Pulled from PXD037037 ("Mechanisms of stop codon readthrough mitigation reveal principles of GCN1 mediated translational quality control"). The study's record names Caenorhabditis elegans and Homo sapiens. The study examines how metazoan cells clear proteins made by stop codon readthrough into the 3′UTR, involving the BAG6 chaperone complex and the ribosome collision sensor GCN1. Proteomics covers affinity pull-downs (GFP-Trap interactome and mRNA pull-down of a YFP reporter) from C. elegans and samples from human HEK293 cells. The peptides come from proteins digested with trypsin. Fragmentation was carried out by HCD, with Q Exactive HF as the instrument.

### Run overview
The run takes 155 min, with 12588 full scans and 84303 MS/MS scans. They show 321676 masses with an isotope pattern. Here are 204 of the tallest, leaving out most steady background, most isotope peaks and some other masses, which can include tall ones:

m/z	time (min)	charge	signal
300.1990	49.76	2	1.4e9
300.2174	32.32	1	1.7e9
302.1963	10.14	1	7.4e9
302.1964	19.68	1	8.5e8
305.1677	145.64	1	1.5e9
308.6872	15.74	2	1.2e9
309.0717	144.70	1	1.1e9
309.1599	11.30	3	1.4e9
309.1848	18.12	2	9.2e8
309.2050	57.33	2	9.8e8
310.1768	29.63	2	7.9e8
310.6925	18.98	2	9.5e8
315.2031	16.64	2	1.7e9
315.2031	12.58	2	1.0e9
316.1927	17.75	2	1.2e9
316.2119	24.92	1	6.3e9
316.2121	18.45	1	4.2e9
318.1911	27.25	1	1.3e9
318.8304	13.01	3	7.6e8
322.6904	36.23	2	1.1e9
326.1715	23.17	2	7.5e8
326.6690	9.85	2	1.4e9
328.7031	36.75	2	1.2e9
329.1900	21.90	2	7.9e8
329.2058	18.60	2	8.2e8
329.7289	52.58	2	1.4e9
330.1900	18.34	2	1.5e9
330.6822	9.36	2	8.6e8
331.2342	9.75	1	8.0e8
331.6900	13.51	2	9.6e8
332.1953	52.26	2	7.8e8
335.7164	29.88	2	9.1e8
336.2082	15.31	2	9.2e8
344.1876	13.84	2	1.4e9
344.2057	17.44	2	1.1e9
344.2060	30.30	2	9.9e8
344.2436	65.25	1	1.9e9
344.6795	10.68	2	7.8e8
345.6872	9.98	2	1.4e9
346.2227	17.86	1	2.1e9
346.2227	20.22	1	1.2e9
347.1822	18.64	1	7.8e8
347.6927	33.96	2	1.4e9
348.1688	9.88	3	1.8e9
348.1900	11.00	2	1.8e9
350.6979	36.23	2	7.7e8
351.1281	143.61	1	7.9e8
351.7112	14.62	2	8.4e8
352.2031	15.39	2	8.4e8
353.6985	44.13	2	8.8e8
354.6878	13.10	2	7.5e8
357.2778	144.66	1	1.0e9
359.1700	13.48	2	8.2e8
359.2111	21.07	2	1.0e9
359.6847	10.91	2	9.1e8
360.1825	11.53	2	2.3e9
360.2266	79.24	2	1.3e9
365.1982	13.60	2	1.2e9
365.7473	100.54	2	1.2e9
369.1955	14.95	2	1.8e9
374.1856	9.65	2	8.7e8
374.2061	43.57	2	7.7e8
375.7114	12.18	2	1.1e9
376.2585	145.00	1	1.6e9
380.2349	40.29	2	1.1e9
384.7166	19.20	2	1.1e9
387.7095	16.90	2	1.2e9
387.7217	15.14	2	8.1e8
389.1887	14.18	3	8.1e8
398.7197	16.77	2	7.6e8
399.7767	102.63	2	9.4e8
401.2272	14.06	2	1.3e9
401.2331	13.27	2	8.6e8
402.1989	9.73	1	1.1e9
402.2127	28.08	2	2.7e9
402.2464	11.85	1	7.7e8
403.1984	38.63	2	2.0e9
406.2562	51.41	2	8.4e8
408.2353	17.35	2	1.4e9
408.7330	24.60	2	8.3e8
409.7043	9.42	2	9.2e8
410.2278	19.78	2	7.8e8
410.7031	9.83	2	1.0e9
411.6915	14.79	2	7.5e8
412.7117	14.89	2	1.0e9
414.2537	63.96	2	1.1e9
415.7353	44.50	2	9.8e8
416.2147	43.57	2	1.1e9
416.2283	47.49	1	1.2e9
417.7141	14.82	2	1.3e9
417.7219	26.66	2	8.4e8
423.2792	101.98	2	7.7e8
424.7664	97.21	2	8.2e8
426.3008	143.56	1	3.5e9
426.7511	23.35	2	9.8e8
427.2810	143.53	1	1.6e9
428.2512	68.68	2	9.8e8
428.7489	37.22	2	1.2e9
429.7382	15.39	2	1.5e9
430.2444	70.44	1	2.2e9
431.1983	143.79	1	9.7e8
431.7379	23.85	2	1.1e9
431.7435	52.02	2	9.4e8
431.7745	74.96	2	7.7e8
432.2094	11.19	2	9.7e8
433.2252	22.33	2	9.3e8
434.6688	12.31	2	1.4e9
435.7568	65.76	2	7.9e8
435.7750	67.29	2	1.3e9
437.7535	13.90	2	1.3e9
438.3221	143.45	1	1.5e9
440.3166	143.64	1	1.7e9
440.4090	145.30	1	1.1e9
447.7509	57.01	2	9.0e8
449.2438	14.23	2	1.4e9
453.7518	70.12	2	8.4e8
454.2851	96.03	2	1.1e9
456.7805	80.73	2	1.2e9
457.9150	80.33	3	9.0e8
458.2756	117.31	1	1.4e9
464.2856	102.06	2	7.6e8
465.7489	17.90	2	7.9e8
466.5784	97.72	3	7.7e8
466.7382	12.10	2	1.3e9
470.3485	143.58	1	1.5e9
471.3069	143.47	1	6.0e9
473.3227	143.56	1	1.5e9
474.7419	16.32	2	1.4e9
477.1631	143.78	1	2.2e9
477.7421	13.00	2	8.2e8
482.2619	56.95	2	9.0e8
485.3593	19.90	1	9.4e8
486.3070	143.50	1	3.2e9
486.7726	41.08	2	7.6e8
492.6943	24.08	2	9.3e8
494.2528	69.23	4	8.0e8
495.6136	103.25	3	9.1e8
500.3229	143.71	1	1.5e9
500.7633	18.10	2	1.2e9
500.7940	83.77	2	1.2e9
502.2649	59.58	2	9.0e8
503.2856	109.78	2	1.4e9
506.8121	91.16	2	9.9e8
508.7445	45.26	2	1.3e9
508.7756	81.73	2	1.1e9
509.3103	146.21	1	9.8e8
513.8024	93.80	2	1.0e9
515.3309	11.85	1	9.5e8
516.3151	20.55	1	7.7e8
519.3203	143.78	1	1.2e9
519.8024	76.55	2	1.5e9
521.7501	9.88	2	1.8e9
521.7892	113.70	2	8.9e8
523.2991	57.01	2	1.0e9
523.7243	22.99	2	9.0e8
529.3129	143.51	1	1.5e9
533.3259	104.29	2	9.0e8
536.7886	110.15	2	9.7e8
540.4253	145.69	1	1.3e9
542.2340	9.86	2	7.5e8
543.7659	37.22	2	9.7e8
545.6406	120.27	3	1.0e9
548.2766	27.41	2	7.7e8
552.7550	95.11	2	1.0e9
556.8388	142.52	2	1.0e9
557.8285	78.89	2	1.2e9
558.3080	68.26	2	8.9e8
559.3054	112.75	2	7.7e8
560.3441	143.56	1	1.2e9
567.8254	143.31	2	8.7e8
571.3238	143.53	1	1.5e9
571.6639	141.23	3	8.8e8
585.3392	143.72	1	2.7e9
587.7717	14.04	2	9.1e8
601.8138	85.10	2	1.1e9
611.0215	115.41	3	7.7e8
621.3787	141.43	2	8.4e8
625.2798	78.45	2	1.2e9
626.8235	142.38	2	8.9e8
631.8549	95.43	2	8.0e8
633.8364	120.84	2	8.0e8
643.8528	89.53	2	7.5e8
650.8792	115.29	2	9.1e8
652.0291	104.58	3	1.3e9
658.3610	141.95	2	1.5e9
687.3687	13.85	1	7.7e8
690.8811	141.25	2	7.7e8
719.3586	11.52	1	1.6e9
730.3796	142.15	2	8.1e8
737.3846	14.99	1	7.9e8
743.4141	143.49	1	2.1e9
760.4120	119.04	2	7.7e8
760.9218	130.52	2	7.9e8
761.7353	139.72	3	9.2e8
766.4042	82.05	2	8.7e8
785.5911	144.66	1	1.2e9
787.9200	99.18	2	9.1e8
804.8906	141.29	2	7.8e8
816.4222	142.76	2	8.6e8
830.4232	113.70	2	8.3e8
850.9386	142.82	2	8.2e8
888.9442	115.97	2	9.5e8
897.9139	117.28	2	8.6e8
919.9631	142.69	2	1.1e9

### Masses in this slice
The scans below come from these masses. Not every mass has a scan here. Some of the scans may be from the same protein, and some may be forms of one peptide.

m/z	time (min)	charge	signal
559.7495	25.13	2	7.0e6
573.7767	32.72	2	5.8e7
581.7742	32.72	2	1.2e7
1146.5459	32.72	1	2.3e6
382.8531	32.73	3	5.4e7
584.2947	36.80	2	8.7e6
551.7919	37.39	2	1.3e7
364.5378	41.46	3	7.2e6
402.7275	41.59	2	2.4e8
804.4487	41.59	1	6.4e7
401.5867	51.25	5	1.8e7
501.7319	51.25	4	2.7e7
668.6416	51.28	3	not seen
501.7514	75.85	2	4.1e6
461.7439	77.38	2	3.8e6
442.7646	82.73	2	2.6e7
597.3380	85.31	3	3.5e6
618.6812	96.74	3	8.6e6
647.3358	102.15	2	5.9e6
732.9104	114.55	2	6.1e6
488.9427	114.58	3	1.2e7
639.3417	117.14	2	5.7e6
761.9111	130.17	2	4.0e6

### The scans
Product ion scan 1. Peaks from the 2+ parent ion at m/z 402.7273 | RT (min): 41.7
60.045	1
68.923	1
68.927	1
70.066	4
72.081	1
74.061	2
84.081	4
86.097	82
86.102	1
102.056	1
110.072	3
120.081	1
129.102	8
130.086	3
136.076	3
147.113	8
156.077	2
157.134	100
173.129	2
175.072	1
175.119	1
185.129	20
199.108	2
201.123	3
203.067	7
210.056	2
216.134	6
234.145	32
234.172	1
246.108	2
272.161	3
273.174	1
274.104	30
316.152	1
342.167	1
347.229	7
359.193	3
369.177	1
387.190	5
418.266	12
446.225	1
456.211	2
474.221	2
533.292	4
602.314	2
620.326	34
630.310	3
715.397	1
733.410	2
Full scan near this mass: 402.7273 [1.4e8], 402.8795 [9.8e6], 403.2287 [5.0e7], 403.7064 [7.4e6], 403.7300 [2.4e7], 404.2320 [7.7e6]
Fragment ions: {"a2": 157.134, "immonium L/I": 86.097, "y6": 620.326, "y2": 234.145, "int(SDA)": 274.104, "b2": 185.129, "y4": 418.266, "y1-H2O": 129.102, "y1": 147.113, "int(SD)": 203.067, "y3": 347.229, "y2-H2O": 216.134, "b4": 387.190, "immonium K-NH3": 84.081, "y5": 533.292, "y4-NH3^2+": 201.123, "y1-NH3": 130.086, "a4": 359.193, "b3": 272.161, "y6-H2O": 602.314, "y7": 733.410, "int(LSD)": 316.152, "immonium S": 60.045, "y7-H2O": 715.397, "int(SD-CO)": 175.072, "b4-H2O": 369.177}
Peptide: ALSDALSK (99%)
Source protein: Oligomycin sensitivity conferral protein (atp-3, Q7JNG1)

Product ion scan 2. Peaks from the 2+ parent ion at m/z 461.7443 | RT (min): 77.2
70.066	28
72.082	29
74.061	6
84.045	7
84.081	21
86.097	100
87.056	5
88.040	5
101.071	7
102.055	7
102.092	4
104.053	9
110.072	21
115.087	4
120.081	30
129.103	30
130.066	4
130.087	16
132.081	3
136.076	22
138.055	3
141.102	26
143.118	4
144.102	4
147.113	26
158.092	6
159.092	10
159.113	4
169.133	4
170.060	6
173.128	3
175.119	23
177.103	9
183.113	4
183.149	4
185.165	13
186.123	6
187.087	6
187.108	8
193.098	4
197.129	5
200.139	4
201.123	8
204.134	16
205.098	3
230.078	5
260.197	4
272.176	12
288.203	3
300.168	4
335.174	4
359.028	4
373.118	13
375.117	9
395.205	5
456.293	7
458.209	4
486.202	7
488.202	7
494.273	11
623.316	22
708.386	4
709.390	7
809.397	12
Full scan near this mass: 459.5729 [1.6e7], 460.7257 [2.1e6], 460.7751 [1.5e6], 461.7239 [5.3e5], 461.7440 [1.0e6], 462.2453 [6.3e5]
Fragment ions: {"immonium L/I": 86.097, "immonium V": 72.082, "y1": 175.119, "immonium Y": 136.076, "y5": 623.316, "a2": 272.176, "y6": 809.397, "y4": 494.273, "immonium W": 159.092, "immonium E-H2O": 84.045, "immonium E": 102.055, "y1-NH3": 158.092, "y3": 395.205, "b2": 300.168}
Peptide: IWEVGYR (95%)
Source protein: Uncharacterized protein ZK1236.5 (ZK1236.5, P34621)

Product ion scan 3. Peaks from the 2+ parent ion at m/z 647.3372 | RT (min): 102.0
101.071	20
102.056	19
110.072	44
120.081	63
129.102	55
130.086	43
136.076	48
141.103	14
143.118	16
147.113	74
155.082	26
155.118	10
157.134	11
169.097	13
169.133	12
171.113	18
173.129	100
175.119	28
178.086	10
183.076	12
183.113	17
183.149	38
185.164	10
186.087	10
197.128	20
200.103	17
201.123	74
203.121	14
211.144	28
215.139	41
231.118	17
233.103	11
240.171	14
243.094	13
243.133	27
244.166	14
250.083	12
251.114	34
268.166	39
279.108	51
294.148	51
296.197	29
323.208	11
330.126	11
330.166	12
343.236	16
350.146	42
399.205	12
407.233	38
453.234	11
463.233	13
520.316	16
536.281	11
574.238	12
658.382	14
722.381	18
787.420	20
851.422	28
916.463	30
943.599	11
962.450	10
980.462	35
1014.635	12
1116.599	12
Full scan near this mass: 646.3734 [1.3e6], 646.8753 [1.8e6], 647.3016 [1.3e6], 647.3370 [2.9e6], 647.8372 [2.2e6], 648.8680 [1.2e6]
Fragment ions: {"a2": 173.129, "b2": 201.123, "y1": 147.113, "y1-H2O": 129.102, "y2": 294.148, "y1-NH3": 130.086, "y3": 407.233, "y8": 980.462, "y8-CH4SO": 916.463, "b3-H2O": 296.197, "y7": 851.422, "y7-CH4SO": 787.420, "immonium E": 102.056, "y6": 722.381, "b2-H2O": 183.113, "y4": 520.316, "y3-CH4SO": 343.236, "y6-CH4SO": 658.382, "int(SIE)": 330.166, "y8-H2O": 962.450}
Peptide: LSIEESDILM(ox)K (99%)
Source protein: Actin-related protein 2/3 complex subunit 5 (arx-7, O61861)

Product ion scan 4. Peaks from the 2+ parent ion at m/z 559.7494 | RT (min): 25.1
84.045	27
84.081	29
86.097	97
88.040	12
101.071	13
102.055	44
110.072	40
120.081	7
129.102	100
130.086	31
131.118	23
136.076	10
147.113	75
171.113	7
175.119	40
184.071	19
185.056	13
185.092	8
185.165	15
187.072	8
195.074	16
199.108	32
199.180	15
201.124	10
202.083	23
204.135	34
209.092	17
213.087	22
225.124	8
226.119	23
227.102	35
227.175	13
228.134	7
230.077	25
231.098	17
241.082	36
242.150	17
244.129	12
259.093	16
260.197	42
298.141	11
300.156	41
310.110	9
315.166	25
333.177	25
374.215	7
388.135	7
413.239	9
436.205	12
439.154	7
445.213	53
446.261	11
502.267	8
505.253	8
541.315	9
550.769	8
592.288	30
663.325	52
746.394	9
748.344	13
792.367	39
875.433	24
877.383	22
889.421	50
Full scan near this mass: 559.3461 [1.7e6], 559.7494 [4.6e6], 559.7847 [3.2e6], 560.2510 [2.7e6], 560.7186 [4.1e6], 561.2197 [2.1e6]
Fragment ions: -
Peptide: none found

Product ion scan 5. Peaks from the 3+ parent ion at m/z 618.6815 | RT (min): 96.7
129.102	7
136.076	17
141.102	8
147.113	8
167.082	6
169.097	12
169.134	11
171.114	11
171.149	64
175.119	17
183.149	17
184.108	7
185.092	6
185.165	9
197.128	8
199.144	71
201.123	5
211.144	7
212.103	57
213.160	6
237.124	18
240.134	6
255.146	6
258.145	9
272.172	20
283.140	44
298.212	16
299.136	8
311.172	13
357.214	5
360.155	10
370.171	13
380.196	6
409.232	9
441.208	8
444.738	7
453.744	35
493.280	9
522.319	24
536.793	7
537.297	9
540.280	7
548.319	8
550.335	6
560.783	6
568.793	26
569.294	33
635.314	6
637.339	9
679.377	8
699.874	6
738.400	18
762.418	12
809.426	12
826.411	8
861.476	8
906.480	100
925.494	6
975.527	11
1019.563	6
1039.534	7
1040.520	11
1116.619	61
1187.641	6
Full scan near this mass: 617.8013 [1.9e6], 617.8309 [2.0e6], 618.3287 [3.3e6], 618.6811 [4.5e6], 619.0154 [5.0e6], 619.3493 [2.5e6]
Fragment ions: {"y8": 906.480, "b2": 199.144, "a2": 171.149, "y10": 1116.619, "int(PN)": 212.103, "int(PNA)": 283.140, "y8^2+": 453.744, "y4": 522.319, "y2": 272.172, "y1": 175.119, "int(PI-CO)": 183.149, "b3": 298.212, "int(ASPN)": 370.171, "int(AP)": 169.097, "y7": 809.426, "int(VA)": 171.114, "y5": 637.339, "int(VAS)": 258.145, "y3": 409.232, "int(PNAPI)": 493.280, "int(SPN)": 299.136, "int(AP-CO)": 141.102, "int(PN-CO)": 184.108, "y8-H2O^2+": 444.738, "int(PI)": 211.144, "int(SP)": 185.092, "y13^2+": 699.874, "y9": 1019.563, "int(PNAP)": 380.196, "int(SP-H2O)": 167.082, "y2-NH3": 255.146, "int(VAS-H2O)": 240.134, "int(PATDLH)": 635.314, "int(VVAS)": 357.214}
Peptide: VVVASPNAPIPATDLHPR (99%)
Source protein: RNAi-Induced Longevity (ril-1, O17694)

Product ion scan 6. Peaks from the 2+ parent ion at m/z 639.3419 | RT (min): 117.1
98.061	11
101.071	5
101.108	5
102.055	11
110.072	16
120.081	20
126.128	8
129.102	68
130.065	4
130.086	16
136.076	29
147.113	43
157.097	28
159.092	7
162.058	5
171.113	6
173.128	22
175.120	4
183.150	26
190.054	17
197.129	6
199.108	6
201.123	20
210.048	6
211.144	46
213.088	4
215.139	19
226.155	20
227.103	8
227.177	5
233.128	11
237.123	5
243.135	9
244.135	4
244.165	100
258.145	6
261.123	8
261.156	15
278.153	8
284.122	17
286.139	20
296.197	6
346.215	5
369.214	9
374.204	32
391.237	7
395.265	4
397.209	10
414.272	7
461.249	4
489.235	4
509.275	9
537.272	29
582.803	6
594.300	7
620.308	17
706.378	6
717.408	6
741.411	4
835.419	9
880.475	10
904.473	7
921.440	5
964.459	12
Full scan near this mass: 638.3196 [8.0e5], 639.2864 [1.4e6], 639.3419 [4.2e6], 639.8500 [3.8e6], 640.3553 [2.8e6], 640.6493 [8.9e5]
Against scan 3, this peptide measures about 15.99 Da lighter. Recurring here: that scan's b2 and y1. Shifted by that mass: that scan's y2 to 278.153, y3 to 391.237, y6 to 706.378, y7 to 835.419, y8 to 964.459.
Fragment ions: {"y1-H2O": 129.102, "y1": 147.113, "a2": 173.128, "b2": 201.123, "y1-NH3": 130.086, "y8": 964.459, "immonium E": 102.055, "y7": 835.419, "y2-NH3": 261.123, "y2": 278.153, "y3": 391.237, "y6": 706.378, "b3-H2O": 296.197, "immonium K": 101.108}
Peptide: LSIEESDILMK (90%)
Source protein: Actin-related protein 2/3 complex subunit 5 (arx-7, O61861)

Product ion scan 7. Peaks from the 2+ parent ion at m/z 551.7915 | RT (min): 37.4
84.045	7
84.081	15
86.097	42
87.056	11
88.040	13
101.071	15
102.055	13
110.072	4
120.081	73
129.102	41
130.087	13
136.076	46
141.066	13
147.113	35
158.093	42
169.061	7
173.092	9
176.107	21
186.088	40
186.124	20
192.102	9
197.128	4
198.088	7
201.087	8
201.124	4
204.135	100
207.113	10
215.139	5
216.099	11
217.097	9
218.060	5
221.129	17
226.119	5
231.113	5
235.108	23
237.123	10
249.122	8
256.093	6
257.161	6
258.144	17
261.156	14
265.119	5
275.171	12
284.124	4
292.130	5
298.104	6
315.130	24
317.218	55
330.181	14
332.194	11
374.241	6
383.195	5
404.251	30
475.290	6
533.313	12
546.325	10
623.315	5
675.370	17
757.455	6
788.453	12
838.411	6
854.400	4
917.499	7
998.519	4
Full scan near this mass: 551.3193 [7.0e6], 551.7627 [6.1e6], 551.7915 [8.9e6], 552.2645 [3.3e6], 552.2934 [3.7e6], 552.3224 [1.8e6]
Fragment ions: {"immonium L/I": 86.097, "a2": 158.093, "y1-H2O": 129.102, "b2": 186.088, "y1": 147.113, "b3": 315.130, "y2-NH3": 258.144, "y6": 675.370, "immonium Q": 101.071, "immonium K-NH3": 84.081, "y1-NH3": 130.087, "immonium E": 102.055, "y2": 275.171, "y7": 788.453, "a1": 87.056, "y5": 546.325, "y8": 917.499, "b2-NH3": 169.061, "immonium E-H2O": 84.045, "y3": 374.241, "y2-H2O": 257.161, "b3-NH3": 298.104, "y4": 475.290}
Peptide: NAEIEATVQK (99%)
Source protein: Actin-related protein 2/3 complex subunit 5 (arx-7, O61861)

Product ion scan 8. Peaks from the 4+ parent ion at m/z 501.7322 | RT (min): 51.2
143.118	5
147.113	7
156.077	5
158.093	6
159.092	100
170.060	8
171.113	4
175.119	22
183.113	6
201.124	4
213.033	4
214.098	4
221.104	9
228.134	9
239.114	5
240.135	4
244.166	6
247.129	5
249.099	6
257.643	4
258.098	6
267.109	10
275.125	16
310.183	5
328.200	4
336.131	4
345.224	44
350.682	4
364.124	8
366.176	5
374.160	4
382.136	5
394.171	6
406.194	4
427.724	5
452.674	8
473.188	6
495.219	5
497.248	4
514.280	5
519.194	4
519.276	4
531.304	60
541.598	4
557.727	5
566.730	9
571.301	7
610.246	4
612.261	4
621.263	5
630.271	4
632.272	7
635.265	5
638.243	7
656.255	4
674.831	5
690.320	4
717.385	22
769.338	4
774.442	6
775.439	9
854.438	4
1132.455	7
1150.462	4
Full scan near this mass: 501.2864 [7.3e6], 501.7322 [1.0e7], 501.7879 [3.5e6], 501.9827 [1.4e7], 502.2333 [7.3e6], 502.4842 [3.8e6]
Fragment ions: {"immonium W": 159.092, "y4": 531.304, "y3": 345.224, "y5": 717.385, "y1": 175.119, "int(HH)": 275.125, "int(HE)": 267.109, "b9-H2O^2+": 566.730, "b3-H2O": 364.124, "b7-H2O^2+": 452.674, "b5-H2O": 638.243, "b9-H2O": 1132.455, "int(HE-H2O)": 249.099, "y1-NH3": 158.093, "int(HH-CO)": 247.129, "int(HEVE)": 495.219, "y4-NH3": 514.280, "int(GI-CO)": 143.118, "b10-H2O^2+": 635.265, "y6^2+": 427.724, "int(HE-CO)": 239.114, "int(HEV)": 366.176, "b3": 382.136, "y10^2+": 674.831, "int(GI)": 171.113, "b9": 1150.462, "y4-NH3^2+": 257.643, "y5-NH3^2+": 350.682, "y12^3+": 541.598, "b4": 519.194, "y3-NH3": 328.200, "b5": 656.255, "y6": 854.438}
Peptide: EDHHHHEVEHWWGIR (98%)
Source protein: RNAi-Induced Longevity (ril-1, O17694)

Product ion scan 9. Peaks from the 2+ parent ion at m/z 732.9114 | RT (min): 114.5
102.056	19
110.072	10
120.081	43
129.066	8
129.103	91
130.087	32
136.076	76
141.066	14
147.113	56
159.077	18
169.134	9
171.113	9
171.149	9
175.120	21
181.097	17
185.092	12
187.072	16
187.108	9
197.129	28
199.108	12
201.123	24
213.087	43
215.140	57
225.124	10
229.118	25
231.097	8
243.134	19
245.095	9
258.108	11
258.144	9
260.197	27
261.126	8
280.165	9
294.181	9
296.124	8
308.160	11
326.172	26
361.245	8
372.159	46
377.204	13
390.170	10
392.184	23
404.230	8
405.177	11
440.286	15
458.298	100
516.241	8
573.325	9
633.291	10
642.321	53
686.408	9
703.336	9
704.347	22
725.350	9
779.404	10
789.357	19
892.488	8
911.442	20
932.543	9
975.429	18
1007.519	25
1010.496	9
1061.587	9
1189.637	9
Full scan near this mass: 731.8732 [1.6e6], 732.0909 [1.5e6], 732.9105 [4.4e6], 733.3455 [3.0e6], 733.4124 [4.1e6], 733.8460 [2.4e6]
Fragment ions: {"y4": 458.298, "y1-H2O": 129.103, "y1": 147.113, "immonium F": 120.081, "y1-NH3": 130.087, "y2": 260.197, "int(LDP)": 326.172, "b8": 1007.519, "immonium E": 102.056, "y4-H2O": 440.286, "int(FQE)": 405.177, "b6": 779.404, "y9": 1061.587, "y8": 932.543, "y10": 1189.637, "y6": 686.408, "y5": 573.325, "b4-NH3": 516.241, "y3": 361.245, "b3": 404.230, "b7": 892.488}
Peptide: KFQEFVLDPTLK (99%)
Source protein: Oligomycin sensitivity conferral protein (atp-3, Q7JNG1)
Further peaks fit a co-eluting peptide: DLYVWM(ox)PPESGR, 2+, precursor 733.34. Ions: y1 175.120, b2 229.118, b3 392.184, y6 642.321, y7 789.357, y8 975.429

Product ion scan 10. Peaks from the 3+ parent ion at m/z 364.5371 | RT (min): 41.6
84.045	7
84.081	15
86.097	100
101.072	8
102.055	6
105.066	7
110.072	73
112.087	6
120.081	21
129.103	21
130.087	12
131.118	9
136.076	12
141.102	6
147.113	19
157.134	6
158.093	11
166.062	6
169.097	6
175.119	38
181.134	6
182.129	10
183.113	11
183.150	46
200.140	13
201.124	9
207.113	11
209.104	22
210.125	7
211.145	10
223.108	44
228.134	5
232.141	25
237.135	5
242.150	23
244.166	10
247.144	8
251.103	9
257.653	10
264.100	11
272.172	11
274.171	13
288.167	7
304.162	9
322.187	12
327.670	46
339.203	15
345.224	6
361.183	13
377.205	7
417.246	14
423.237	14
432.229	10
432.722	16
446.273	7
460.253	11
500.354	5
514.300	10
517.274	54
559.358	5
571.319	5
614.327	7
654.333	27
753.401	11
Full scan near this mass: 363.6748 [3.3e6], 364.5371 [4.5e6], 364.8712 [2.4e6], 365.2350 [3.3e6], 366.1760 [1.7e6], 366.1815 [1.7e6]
Fragment ions: {"immonium L/I": 86.097, "immonium H": 110.072, "y5": 517.274, "y6^2+": 327.670, "a2": 183.150, "y1": 175.119, "y6": 654.333, "y2": 232.141, "int(IQ)": 242.150, "y8-NH3^2+": 432.722, "b3": 339.203, "int(QV-CO)": 200.140, "y3": 361.183, "y4": 460.253, "y7": 753.401, "y1-NH3": 158.093, "b2": 211.145, "y8-H2O^2+": 432.229, "immonium Q": 101.072, "y7^2+": 377.205, "b5^2+": 288.167, "immonium E-H2O": 84.045, "immonium R-NH3": 112.087, "immonium E": 102.055, "int(VH)": 237.135, "int(QV)": 228.134}
Peptide: PIQVHGVEGR (99%)
Source protein: Oligomycin sensitivity conferral protein (atp-3, Q7JNG1)

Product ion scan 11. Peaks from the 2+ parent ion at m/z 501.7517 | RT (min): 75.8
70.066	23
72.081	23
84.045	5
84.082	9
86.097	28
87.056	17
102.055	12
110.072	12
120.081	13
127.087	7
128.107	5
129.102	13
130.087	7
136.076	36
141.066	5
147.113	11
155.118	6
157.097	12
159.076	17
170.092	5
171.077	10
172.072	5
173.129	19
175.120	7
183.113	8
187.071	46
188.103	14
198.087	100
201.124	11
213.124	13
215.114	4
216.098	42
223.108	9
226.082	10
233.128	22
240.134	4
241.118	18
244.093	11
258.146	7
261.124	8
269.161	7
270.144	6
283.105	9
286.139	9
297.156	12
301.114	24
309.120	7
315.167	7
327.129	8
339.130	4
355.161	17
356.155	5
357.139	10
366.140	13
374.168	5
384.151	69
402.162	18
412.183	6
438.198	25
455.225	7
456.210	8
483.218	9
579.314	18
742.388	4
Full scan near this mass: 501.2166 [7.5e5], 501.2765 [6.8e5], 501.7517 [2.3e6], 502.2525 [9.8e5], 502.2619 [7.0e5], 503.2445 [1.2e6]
Fragment ions: {"immonium Y": 136.076, "immonium P": 70.066, "a2": 233.128, "y5": 579.314, "y1-H2O": 129.102, "immonium F": 120.081, "y1": 147.113, "immonium K-NH3": 84.082, "b2": 261.124, "y1-NH3": 130.087, "y6": 742.388}
Peptide: YPYPTFSK (35%); alternatively other (65%)
Source protein: Phospholipase A2 (CELE_Y69A2AL.2, Q3V5J7), if the peptide is right

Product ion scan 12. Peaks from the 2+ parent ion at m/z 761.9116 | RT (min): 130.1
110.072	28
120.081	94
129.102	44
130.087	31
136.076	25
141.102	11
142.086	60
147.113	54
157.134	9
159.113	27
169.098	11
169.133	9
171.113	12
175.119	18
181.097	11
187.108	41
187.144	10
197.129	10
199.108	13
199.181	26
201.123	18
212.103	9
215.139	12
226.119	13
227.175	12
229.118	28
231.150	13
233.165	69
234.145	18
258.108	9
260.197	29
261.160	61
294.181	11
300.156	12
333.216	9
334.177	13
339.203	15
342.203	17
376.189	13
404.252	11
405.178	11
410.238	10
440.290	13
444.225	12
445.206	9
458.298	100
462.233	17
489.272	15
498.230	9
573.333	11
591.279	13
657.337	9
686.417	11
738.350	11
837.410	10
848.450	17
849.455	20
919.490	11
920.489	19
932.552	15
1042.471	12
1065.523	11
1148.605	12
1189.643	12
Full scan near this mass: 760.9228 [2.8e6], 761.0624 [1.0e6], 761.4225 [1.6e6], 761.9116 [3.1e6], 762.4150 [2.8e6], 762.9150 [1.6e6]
Relative to scan 9, this peptide measures about 58.00 Da heavier. The peaks in common include scan 9's y1, y2, y4, y5, y6, y8 and y10. Moved by the same mass: scan 9's b3 to 462.233, b6 to 837.410, b8 to 1065.523.
Fragment ions: {"y4": 458.298, "immonium F": 120.081, "y1": 147.113, "y1-H2O": 129.102, "y1-NH3": 130.087, "y2": 260.197, "a1": 159.113, "b3": 462.233, "int(EFVL)": 489.272, "y8": 932.552, "y4-H2O": 440.290, "b2": 334.177, "int(EFV)": 376.189, "b4": 591.279, "y10": 1189.643, "b3-H2O": 444.225, "b8": 1065.523, "b5": 738.350, "y5": 573.333, "y6": 686.417, "int(FQE)": 405.178, "b6": 837.410, "b3-NH3": 445.206}
Peptide: K(cm)FQEFVLDPTLK (75%); alternatively other (25%)
Source protein: Oligomycin sensitivity conferral protein (atp-3, Q7JNG1), if the peptide is right

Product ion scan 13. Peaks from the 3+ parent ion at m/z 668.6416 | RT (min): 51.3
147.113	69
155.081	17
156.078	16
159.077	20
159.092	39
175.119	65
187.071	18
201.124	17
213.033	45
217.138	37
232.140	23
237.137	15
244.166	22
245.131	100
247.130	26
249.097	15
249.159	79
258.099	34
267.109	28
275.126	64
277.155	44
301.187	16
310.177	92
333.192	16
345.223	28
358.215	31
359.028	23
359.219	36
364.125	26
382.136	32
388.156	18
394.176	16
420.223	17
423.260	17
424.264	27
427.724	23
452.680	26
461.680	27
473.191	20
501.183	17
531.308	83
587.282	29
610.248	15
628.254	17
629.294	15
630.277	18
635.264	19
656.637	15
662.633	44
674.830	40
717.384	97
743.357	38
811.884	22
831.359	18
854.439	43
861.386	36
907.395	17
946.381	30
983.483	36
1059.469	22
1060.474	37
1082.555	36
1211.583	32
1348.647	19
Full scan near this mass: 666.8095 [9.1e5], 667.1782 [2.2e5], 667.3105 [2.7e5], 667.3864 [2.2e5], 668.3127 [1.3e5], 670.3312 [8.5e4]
Same neutral mass as scan 8, in a different charge state and at about the same time. Shared peaks include that scan's b3, y1, y3, y4, y5, y6, y6^2+ and y10^2+.
Fragment ions: {"y5": 717.384, "y4": 531.308, "y1": 175.119, "parent-H2O^3+": 662.633, "y6": 854.439, "y10^2+": 674.830, "immonium W": 159.092, "y11^2+": 743.357, "y7": 983.483, "y8": 1082.555, "b3": 382.136, "y9": 1211.583, "y13^3+": 587.282, "y3": 345.223, "b7^2+": 461.680, "b3-H2O": 364.125, "b7-H2O^2+": 452.680, "y6^2+": 427.724, "y12^2+": 811.884, "y10": 1348.647, "b10-H2O^2+": 635.264, "b6-H2O^2+": 388.156, "b4-H2O": 501.183}
Peptide: EDHHHHEVEHWWGIR (99%)
Source protein: RNAi-Induced Longevity (ril-1, O17694)

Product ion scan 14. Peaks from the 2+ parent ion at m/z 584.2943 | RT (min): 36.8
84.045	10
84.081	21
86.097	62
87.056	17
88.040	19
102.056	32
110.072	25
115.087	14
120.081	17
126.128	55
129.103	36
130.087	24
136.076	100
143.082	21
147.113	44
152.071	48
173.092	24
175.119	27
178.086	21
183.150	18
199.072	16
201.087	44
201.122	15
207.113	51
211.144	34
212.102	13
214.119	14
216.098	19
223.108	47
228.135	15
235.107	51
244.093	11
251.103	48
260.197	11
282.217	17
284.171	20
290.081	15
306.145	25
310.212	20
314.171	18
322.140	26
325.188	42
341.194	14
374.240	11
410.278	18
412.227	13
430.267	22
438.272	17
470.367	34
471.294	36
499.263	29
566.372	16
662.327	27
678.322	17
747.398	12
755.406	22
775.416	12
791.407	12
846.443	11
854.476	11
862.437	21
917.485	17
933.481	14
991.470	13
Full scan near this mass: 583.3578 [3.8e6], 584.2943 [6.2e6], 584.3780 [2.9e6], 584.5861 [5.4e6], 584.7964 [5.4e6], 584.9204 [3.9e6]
Fragment ions: -
Peptide: no confident match

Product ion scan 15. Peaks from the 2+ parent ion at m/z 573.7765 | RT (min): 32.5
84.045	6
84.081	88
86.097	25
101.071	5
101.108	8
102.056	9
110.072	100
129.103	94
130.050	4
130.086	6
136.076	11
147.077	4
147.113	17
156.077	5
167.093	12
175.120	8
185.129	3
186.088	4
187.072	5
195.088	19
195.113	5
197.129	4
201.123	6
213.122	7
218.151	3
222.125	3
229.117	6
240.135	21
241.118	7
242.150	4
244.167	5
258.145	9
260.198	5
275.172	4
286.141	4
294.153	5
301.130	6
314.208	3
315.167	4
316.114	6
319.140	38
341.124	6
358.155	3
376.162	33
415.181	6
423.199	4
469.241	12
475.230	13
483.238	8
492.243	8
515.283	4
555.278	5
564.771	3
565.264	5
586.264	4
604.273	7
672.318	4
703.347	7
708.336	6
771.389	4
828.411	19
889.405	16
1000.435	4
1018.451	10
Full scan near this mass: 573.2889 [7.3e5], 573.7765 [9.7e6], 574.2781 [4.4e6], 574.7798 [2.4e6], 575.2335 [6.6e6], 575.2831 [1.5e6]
Fragment ions: {"immonium H": 110.072, "immonium K-NH3": 84.081, "y2": 319.140, "y3": 376.162, "b2-H2O": 240.135, "b8": 828.411, "int(GH)": 195.088, "y8": 889.405, "y4": 475.230, "int(GH-CO)": 167.093, "immonium Y": 136.076, "y9": 1018.451, "b2": 258.145, "immonium E": 102.056, "a1": 101.108, "b9^2+": 483.238, "y5": 604.273, "y6": 703.347, "b2-NH3": 241.118, "int(EGEV)": 415.181, "int(EV-CO)": 201.123, "int(EV)": 229.117, "y2-H2O": 301.130, "immonium E-H2O": 84.045, "int(EGE)": 316.114, "parent-NH3^2+": 565.264, "int(EG)": 187.072, "b3": 315.167, "int(EVGH)": 423.199, "y9-H2O": 1000.435, "b7": 771.389, "int(GEV)": 286.141, "b6": 672.318, "y5-H2O": 586.264, "parent-H2O^2+": 564.771}
Peptide: KEGEVEVGHY (99%)
Source protein: RNAi-Induced Longevity (ril-1, O17694)

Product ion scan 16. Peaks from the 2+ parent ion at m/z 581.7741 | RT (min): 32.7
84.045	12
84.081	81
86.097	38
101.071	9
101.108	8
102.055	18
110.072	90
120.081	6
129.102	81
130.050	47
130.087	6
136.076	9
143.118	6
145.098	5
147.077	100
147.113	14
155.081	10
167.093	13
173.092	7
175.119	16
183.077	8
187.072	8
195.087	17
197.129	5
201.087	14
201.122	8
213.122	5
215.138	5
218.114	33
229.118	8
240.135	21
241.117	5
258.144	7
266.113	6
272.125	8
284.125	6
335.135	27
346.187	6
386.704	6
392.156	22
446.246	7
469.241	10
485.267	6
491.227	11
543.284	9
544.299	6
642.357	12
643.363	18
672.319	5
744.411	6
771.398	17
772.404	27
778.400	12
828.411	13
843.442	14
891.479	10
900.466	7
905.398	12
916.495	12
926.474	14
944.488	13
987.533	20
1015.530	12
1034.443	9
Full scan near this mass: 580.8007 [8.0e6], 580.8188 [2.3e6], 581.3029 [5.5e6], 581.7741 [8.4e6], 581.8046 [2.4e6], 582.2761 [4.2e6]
Relative to scan 15, the neutral mass is about 16.00 Da heavier. The peaks in common include scan 15's b2, b6, b7 and b8. Moved by the same mass: that scan's y2 to 335.135, y3 to 392.156, y4 to 491.227, y8 to 905.398, y9 to 1034.443.
Fragment ions: {"immonium H": 110.072, "immonium K-NH3": 84.081, "y2": 335.135, "y3": 392.156, "b2-H2O": 240.135, "immonium E": 102.055, "b7": 771.398, "b8": 828.411, "y8": 905.398, "immonium E-H2O": 84.045, "y4": 491.227, "b5": 543.284, "immonium Y": 136.076, "y9": 1034.443, "a1": 101.108, "b2": 258.144, "b2-NH3": 241.117, "b6": 672.319}
Peptide: KEGEVEVGH(ox)Y (75%); alternatively other (25%)
Source protein: RNAi-Induced Longevity (ril-1, O17694), if the peptide is right

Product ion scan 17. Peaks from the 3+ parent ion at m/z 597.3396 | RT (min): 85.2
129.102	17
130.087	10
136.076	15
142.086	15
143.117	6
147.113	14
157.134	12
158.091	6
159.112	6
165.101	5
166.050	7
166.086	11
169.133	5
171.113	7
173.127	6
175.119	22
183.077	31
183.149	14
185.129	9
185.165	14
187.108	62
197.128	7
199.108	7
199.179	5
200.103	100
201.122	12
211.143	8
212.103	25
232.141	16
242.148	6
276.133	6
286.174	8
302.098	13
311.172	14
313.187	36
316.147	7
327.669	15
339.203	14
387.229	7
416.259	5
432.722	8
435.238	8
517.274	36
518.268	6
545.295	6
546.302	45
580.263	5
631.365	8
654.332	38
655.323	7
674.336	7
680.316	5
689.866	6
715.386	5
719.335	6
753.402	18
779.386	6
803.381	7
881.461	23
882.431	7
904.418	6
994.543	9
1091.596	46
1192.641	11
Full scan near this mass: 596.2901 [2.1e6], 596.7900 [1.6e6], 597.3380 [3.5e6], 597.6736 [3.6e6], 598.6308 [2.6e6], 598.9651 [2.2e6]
Compared with scan 10, this peptide measures about 698.41 Da heavier. Shared peaks include that scan's y1, y2, y5, y6, y6^2+ and y7.
Fragment ions: {"b2": 200.103, "y10": 1091.596, "y10^2+": 546.302, "y6": 654.332, "b3": 313.187, "y5": 517.274, "b2-NH3": 183.077, "y8": 881.461, "y1": 175.119, "y7": 753.402, "y2": 232.141, "y6^2+": 327.669, "int(PI-CO)": 183.149, "int(PIQ)": 339.203, "y11": 1192.641, "y9": 994.543, "int(VK(cm))": 286.174, "int(PI)": 211.143, "y8-NH3^2+": 432.722, "int(TP-CO)": 171.113, "int(TP)": 199.108, "y1-NH3": 158.091, "int(QL)": 242.148}
Peptide: AQLVK(cm)TPIQVHGVEGR (75%); alternatively other (25%)
Source protein: Oligomycin sensitivity conferral protein (atp-3, Q7JNG1), if the peptide is right

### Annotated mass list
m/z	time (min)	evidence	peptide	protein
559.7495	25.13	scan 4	unknown	-
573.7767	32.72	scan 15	KEGEVEVGHY	ril-1
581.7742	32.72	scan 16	KEGEVEVGH(ox)Y (uncertain)	ril-1, if the peptide is right
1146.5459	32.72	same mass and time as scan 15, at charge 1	KEGEVEVGHY	ril-1
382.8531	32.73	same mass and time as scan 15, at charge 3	KEGEVEVGHY	ril-1
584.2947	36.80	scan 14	unknown	-
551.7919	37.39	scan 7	NAEIEATVQK	arx-7
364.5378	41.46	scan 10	PIQVHGVEGR	atp-3
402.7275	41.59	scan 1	ALSDALSK	atp-3
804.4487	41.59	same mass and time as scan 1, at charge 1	ALSDALSK	atp-3
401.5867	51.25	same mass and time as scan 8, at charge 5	EDHHHHEVEHWWGIR	ril-1
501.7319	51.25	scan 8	EDHHHHEVEHWWGIR	ril-1
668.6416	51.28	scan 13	EDHHHHEVEHWWGIR	ril-1
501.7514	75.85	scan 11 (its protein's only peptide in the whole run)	YPYPTFSK (only a guess)	Phospholipase A2 (Q3V5J7), if the peptide is right (rests on one peptide)
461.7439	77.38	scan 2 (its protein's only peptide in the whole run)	IWEVGYR	ZK1236.5 (rests on one peptide)
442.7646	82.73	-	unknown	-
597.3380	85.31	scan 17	AQLVK(cm)TPIQVHGVEGR (uncertain)	atp-3, if the peptide is right
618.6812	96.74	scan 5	VVVASPNAPIPATDLHPR	ril-1
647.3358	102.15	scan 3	LSIEESDILM(ox)K	arx-7
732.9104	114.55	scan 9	KFQEFVLDPTLK	atp-3
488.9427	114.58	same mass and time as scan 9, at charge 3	KFQEFVLDPTLK	atp-3
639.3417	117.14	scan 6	LSIEESDILMK	arx-7
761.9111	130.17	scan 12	K(cm)FQEFVLDPTLK (uncertain)	atp-3, if the peptide is right

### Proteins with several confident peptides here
- Scans 1, 9 and 10: 3 peptides of Oligomycin sensitivity conferral protein (atp-3, Q7JNG1). These scans cover residues 45-54, 88-99 and 171-178 of its 228 residues. Scans 12 and 17 may belong here too.
- Scans 3, 6 and 7: 2 peptides of Actin-related protein 2/3 complex subunit 5 (arx-7, O61861). These scans cover residues 88-108 of its 152 residues.
- Scans 5, 8, 13 and 15: 3 peptides of RNAi-Induced Longevity (ril-1, O17694). These scans cover residues 22-39, 99-113 and 130-139 of its 139 residues. Scan 16 may belong here too.